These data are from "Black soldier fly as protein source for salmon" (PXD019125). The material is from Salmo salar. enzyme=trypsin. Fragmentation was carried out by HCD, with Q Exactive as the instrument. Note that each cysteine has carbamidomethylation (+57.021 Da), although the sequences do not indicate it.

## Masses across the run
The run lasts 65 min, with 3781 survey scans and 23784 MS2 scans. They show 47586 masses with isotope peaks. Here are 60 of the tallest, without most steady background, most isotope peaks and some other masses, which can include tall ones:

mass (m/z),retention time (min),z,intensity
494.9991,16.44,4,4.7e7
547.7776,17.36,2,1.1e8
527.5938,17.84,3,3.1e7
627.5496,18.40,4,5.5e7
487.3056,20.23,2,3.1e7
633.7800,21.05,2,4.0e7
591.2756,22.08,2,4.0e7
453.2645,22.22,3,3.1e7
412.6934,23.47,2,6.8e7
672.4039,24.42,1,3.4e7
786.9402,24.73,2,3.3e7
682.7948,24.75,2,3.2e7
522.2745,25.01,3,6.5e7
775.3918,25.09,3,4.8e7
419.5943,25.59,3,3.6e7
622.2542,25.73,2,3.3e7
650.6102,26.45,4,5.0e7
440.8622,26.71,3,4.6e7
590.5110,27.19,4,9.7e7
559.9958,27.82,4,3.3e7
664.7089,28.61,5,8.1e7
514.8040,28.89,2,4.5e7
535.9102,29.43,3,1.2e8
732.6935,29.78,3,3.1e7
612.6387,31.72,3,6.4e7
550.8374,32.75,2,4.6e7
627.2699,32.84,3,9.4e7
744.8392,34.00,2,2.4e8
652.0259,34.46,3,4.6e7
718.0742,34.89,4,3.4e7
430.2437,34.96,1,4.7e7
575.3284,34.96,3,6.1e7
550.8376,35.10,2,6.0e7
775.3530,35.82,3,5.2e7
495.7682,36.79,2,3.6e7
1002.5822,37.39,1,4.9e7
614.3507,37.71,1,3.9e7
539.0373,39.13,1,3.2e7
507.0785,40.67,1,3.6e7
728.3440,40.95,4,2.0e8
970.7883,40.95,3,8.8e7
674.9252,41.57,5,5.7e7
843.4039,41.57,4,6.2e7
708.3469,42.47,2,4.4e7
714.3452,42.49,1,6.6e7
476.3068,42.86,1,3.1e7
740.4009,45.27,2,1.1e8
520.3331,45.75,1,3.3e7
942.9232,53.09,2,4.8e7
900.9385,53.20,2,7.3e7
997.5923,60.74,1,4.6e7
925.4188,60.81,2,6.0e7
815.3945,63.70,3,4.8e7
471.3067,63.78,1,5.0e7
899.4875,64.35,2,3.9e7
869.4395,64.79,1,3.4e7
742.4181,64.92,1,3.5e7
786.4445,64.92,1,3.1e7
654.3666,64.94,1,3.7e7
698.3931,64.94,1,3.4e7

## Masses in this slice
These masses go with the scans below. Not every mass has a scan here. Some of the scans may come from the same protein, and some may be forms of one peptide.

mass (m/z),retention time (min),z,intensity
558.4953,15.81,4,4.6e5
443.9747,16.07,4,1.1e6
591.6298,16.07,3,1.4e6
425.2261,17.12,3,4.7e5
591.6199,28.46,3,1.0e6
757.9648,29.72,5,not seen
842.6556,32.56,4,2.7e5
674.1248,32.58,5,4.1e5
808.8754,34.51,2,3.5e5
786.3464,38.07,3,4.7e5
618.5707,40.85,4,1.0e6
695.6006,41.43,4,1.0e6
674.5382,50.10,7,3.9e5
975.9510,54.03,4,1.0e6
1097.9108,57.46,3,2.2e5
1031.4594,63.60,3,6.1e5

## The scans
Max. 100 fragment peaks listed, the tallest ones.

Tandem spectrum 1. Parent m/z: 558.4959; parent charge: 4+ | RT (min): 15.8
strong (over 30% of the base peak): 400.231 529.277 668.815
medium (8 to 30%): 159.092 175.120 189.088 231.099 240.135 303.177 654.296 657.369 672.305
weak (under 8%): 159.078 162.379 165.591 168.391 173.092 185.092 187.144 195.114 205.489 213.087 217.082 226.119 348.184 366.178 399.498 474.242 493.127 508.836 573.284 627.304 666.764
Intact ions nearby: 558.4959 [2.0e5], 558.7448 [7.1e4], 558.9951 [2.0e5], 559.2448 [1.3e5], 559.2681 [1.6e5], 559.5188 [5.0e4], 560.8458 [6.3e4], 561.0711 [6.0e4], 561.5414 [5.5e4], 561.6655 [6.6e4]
Fragment annotation:
mz,ion
175.12,y1 +R
303.18,y3 +GA
400.23,y4 +P
529.28,y5 +E
657.37,y6 +K
672.31,y17^3+
217.08,b2 +DT
654.30,b6
189.09,a2
226.12,internal PGA
159.09,imm. W
Candidates, best first:
1) DTSGRHWSCDENEKEPGAR (very likely, 90%)

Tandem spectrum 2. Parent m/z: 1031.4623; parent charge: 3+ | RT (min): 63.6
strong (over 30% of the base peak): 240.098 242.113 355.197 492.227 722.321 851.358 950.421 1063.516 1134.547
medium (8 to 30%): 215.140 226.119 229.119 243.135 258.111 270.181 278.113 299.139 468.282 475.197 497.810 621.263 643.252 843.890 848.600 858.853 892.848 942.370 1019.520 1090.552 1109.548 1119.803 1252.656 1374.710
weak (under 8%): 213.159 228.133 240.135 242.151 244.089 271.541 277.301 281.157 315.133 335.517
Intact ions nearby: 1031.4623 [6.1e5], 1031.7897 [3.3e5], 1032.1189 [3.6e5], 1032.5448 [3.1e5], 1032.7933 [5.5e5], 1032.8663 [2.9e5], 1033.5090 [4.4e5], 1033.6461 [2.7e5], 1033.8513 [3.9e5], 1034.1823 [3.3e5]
Fragment annotation:
mz,ion
492.23,y4
621.26,y5 +E
722.32,y6 +T
851.36,y7 +E
950.42,y8 +V
1063.52,y9 +I
1134.55,y10 +A
215.14,b2 +IT
475.20,y4-NH3
213.16,internal IV
229.12,internal VE
243.14,internal EL
278.11,internal YN
315.13,internal NAE
Candidates, best first:
1) ITSGYMMMTGMYYNAELAIVETECNAK at M+1 (very likely, 85%)
2) anything else (long shot, 15%)

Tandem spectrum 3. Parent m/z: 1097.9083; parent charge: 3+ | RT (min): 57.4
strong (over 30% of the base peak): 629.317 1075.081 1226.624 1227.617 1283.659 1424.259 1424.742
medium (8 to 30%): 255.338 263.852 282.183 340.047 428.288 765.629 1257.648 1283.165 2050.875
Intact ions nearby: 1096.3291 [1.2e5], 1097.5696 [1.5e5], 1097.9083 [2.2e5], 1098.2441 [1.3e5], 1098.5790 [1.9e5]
Fragment annotation:
mz,ion
1257.65,y11
629.32,y11^2+
1075.08,y19^2+
1226.62,y22^2+ +SSE
1283.17,y23^2+ +L
282.18,internal PAL
1283.66,y23^2+ isotope
Candidates, best first:
1) TVGDAPALLSSEPEPIQTLIPLSMPDANTRR at M+2 (toss-up, 60%)
2) anything else (toss-up, 40%)

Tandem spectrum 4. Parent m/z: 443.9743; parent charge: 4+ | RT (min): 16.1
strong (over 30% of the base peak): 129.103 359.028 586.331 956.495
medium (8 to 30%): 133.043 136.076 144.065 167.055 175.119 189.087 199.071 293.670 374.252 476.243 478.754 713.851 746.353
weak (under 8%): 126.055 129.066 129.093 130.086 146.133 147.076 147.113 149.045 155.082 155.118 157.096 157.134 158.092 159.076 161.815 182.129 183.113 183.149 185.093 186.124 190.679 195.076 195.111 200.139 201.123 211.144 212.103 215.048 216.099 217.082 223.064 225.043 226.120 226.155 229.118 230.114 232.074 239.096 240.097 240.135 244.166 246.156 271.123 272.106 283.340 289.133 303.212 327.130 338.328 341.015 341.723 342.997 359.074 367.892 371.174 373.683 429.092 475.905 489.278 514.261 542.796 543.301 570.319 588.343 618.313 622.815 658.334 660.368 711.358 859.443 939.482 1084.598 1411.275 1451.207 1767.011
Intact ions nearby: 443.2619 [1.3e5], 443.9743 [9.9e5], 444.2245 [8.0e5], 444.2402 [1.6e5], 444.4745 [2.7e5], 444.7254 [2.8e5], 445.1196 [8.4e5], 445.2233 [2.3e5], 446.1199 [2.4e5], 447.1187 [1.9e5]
Fragment annotation:
mz,ion
175.12,y1 +R
246.16,y2 +A
374.25,y3 +K
489.28,y4 +D
586.33,y5 +P
293.67,y5^2+
746.35,y6 +C
373.68,y6^2+
859.44,y7 +L
956.50,y8 +P
478.75,y8^2+
1084.60,y9 +K
542.80,y9^2+
622.82,y10^2+ +C
658.33,y11^2+ +A
229.12,b2 +ID
514.26,b9^2+
158.09,y1-NH3
939.48,y8-NH3
713.85,y12-NH3^2+
201.12,a2
371.17,internal PLC
133.04,imm. C(cam)
543.30,y9^2+ isotope
Candidates, best first:
1) IDTQACKPLCPDKAR (near certain, 99%)

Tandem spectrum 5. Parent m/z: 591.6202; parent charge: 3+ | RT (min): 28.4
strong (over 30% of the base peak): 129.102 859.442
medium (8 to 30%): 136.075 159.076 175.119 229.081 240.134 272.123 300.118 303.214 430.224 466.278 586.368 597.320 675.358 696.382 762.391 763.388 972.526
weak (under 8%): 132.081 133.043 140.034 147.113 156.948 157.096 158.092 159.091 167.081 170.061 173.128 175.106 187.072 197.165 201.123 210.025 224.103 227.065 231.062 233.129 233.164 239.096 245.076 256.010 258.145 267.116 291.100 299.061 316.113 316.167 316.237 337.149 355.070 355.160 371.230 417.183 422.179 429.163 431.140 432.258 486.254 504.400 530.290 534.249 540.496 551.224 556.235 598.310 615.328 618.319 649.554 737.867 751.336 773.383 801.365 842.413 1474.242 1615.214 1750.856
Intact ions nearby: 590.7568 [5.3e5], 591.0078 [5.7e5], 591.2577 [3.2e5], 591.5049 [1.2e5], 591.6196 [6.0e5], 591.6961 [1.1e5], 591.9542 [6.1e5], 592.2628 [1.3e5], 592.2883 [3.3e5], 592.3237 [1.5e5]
Fragment annotation:
mz,ion
175.12,y1 +R
303.21,y2 +K
432.26,y3 +E
675.36,y5 +GW
762.39,y6 +S
859.44,y7 +P
430.22,y7^2+
972.53,y8 +L
229.08,b2 +[+42.0106]-AD
300.12,b3 +A
429.16,b4 +E
158.09,y1-NH3
842.41,y7-NH3
272.12,a3
159.08,internal DA-CO
187.07,internal DA
227.07,internal ED-H2O
240.13,internal EK-H2O
245.08,internal ED
258.15,internal EK
316.11,internal DAE
371.23,internal EKL
431.14,internal DAED
486.25,internal DEKL
159.09,imm. W
Candidates, best first:
1) [+42.0106]-ADAEDEKLPSGWEKR (near certain, 99%)

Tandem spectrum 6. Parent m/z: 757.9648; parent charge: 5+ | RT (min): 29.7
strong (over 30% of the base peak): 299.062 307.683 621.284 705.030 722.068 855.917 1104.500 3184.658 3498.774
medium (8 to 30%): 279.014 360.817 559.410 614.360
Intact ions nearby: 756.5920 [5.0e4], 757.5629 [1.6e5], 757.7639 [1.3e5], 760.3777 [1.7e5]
Fragment annotation:
mz,ion
614.36,y5
307.68,y5^2+
1104.50,b9
621.28,b10^2+ +H
Candidates, best first:
1) SSSRVYYFNHITNASQWERPVGSGDGSGEPDKVR at M+3 (toss-up, 55%)
2) anything else (toss-up, 45%)

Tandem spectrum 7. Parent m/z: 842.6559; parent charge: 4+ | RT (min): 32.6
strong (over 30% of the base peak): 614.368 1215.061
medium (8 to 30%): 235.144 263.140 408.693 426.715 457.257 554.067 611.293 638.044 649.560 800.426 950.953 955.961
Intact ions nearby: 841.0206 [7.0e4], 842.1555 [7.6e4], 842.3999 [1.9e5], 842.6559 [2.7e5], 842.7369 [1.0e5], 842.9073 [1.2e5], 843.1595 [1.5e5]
Fragment annotation:
mz,ion
614.37,y5
800.43,y7 +GE
1215.06,y23^2+
263.14,b2 +VY
955.96,y18-NH3^2+
235.14,a2
Candidates, best first:
1) VYYFNHITNASQWERPVGSGDGSGEPDKVR at M+2 (toss-up, 60%)
2) anything else (toss-up, 40%)

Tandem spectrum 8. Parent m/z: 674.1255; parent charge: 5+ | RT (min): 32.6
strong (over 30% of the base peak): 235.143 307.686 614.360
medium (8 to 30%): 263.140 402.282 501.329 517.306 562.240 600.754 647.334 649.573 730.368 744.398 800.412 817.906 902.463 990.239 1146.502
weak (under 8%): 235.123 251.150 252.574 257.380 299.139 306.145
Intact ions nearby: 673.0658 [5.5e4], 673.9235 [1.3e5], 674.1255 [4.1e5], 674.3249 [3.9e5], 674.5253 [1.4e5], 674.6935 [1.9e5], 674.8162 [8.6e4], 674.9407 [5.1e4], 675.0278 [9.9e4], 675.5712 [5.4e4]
Fragment annotation:
mz,ion
402.28,y3 +KVR
517.31,y4 +D
614.36,y5 +P
307.69,y5^2+
800.41,y7 +GE
263.14,b2 +VY
235.14,a2
251.15,internal HI
562.24,internal YFNH
Candidates, best first:
1) VYYFNHITNASQWERPVGSGDGSGEPDKVR at M+1 (toss-up, 60%)
2) anything else (toss-up, 40%)

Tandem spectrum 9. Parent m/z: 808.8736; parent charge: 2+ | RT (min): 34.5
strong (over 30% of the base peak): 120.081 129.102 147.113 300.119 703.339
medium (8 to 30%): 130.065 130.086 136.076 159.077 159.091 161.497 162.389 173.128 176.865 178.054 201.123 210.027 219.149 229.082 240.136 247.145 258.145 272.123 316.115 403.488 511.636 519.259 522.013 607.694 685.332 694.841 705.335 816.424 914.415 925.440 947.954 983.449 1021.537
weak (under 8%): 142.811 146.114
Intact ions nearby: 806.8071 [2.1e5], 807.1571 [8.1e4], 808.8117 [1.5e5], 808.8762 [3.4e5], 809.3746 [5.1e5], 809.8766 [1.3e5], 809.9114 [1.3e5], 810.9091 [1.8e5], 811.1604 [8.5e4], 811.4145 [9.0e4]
Compared with scan 5, the neutral mass is about 156.11 Da lighter. Recurring here: that scan's b2 and b3. Shifted by that mass: scan 5's y2 to 147.11 (y1 here), y5 to 519.26 (y4 here), y7 to 703.34 (y6 here), y8 to 816.42 (y7 here).
Fragment annotation:
mz,ion
147.11,y1 +K
519.26,y4 +GWE
703.34,y6 +PS
816.42,y7 +L
694.84,y12^2+
229.08,b2 +[+42.0106]-AD
300.12,b3 +A
914.42,b8
129.10,y1-H2O
130.09,y1-NH3
258.15,y2-H2O
685.33,y6-H2O
272.12,a3
316.12,internal DAE
159.09,imm. W
Candidates, best first:
1) [+42.0106]-ADAEDEKLPSGWEK (very likely, 90%)

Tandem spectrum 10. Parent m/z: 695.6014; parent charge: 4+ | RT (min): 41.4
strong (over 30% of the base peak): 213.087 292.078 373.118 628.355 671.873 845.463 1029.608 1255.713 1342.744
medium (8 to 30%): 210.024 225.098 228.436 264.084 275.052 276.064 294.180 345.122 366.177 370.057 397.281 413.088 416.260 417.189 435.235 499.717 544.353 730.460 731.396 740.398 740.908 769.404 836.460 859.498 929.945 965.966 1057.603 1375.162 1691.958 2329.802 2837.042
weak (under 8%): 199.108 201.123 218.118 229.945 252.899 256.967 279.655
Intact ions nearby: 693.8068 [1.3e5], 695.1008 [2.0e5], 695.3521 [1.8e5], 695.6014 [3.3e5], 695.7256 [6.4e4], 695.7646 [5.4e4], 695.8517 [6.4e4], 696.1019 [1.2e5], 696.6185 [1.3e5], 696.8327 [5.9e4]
Fragment annotation:
mz,ion
416.26,y4
544.35,y5 +K
730.46,y7 +SV
859.50,y8 +E
1029.61,y10 +GL
1255.71,y12 +PE
628.36,y12^2+
1342.74,y13 +S
671.87,y13^2+
740.40,y14^2+ +H
845.46,y16^2+ +PL
1057.60,y20^2+
292.08,b2 +MC
731.40,y14-H2O^2+
836.46,y16-H2O^2+
264.08,a2
199.11,internal PT
213.09,internal PD
225.10,internal HS
276.06,internal DC
373.12,internal CPD
435.24,internal PLHS
Candidates, best first:
1) MCPDCPTLLPLHSPEGLESVKAGLR at M+2 (very likely, 90%)

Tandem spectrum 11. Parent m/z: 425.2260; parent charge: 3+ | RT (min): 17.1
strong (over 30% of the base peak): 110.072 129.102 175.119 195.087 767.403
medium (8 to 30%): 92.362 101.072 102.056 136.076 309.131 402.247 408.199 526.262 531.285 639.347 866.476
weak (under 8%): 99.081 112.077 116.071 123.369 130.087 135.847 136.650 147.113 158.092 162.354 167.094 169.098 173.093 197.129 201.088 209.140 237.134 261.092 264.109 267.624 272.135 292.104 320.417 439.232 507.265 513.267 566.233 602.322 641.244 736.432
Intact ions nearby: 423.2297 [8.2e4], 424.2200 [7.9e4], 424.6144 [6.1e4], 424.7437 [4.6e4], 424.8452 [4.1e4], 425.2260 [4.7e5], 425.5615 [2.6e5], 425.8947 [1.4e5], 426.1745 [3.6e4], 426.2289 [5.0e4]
Fragment annotation:
mz,ion
175.12,y1 +R
439.23,y3 +TY
526.26,y4 +S
639.35,y5 +L
767.40,y6 +Q
866.48,y7 +V
408.20,b4
507.27,b5 +V
158.09,y1-NH3
167.09,internal GH-CO
195.09,internal GH
209.14,internal HV-CO
237.13,internal HV
309.13,internal NGH
101.07,imm. Q
110.07,imm. H
136.08,imm. Y
Candidates, best first:
1) VNGHVQLSTYR (near certain, 99%)

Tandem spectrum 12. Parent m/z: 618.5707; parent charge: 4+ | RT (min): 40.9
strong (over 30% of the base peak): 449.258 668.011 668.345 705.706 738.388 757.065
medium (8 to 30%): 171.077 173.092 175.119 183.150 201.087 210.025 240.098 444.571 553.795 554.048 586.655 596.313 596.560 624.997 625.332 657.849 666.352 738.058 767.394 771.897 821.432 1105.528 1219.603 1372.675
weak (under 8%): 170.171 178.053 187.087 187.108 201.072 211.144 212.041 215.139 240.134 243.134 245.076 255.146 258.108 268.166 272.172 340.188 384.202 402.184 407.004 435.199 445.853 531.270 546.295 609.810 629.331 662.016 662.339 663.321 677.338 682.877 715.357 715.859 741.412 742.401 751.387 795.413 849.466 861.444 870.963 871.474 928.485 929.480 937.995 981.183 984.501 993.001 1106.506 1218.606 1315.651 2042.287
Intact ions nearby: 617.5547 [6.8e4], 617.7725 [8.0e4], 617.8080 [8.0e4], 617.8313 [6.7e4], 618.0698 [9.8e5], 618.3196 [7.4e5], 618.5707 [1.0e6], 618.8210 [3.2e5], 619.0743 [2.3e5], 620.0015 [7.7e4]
Fragment annotation: nothing assigned
Candidates, best first: no confident match

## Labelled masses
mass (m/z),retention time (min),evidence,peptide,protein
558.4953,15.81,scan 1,DTSGRHWSCDENEKEPGAR,ahsg1
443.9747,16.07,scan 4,IDTQACKPLCPDKAR,ahsg1
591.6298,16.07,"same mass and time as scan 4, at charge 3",IDTQACKPLCPDKAR,ahsg1
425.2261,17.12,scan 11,VNGHVQLSTYR,Complement component C9 (A0A1S3LT49)
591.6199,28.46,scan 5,[+42.0106]-ADAEDEKLPSGWEKR,Peptidyl-prolyl cis-trans isomerase (A0A1S3L554)
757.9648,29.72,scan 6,SSSRVYYFNHITNASQWERPVGSGDGSGEPDKVR at M+3 (uncertain),"Peptidyl-prolyl cis-trans isomerase (A0A1S3L554), if the peptide is right"
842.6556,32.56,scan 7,VYYFNHITNASQWERPVGSGDGSGEPDKVR at M+2 (uncertain),"Peptidyl-prolyl cis-trans isomerase (A0A1S3L554), if the peptide is right"
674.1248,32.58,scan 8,VYYFNHITNASQWERPVGSGDGSGEPDKVR at M+1 (uncertain),"Peptidyl-prolyl cis-trans isomerase (A0A1S3L554), if the peptide is right"
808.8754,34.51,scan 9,[+42.0106]-ADAEDEKLPSGWEK,Peptidyl-prolyl cis-trans isomerase (A0A1S3L554)
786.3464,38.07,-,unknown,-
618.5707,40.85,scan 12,unknown,-
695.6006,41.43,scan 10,MCPDCPTLLPLHSPEGLESVKAGLR at M+2,ahsg1
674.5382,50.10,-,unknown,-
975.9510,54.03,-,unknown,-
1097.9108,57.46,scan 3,TVGDAPALLSSEPEPIQTLIPLSMPDANTRR at M+2 (uncertain),"Complement component C9 (A0A1S3LT49), if the peptide is right"
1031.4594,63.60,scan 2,ITSGYMMMTGMYYNAELAIVETECNAK at M+1,ahsg1

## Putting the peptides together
- Scans 1, 2, 4 and 10: 4 peptides of Alpha-2-HS-glycoprotein 1 (ahsg1, A0A1S3KKE9). These scans cover residues 28-46, 148-172, 192-218 and 221-235 of its 397 residues.
- Scans 5 and 9: 2 peptides of Peptidyl-prolyl cis-trans isomerase (LOC106564156, A0A1S3L554). These scans cover residues 2-16 of its 160 residues. Scans 6, 7 and 8 may belong here too.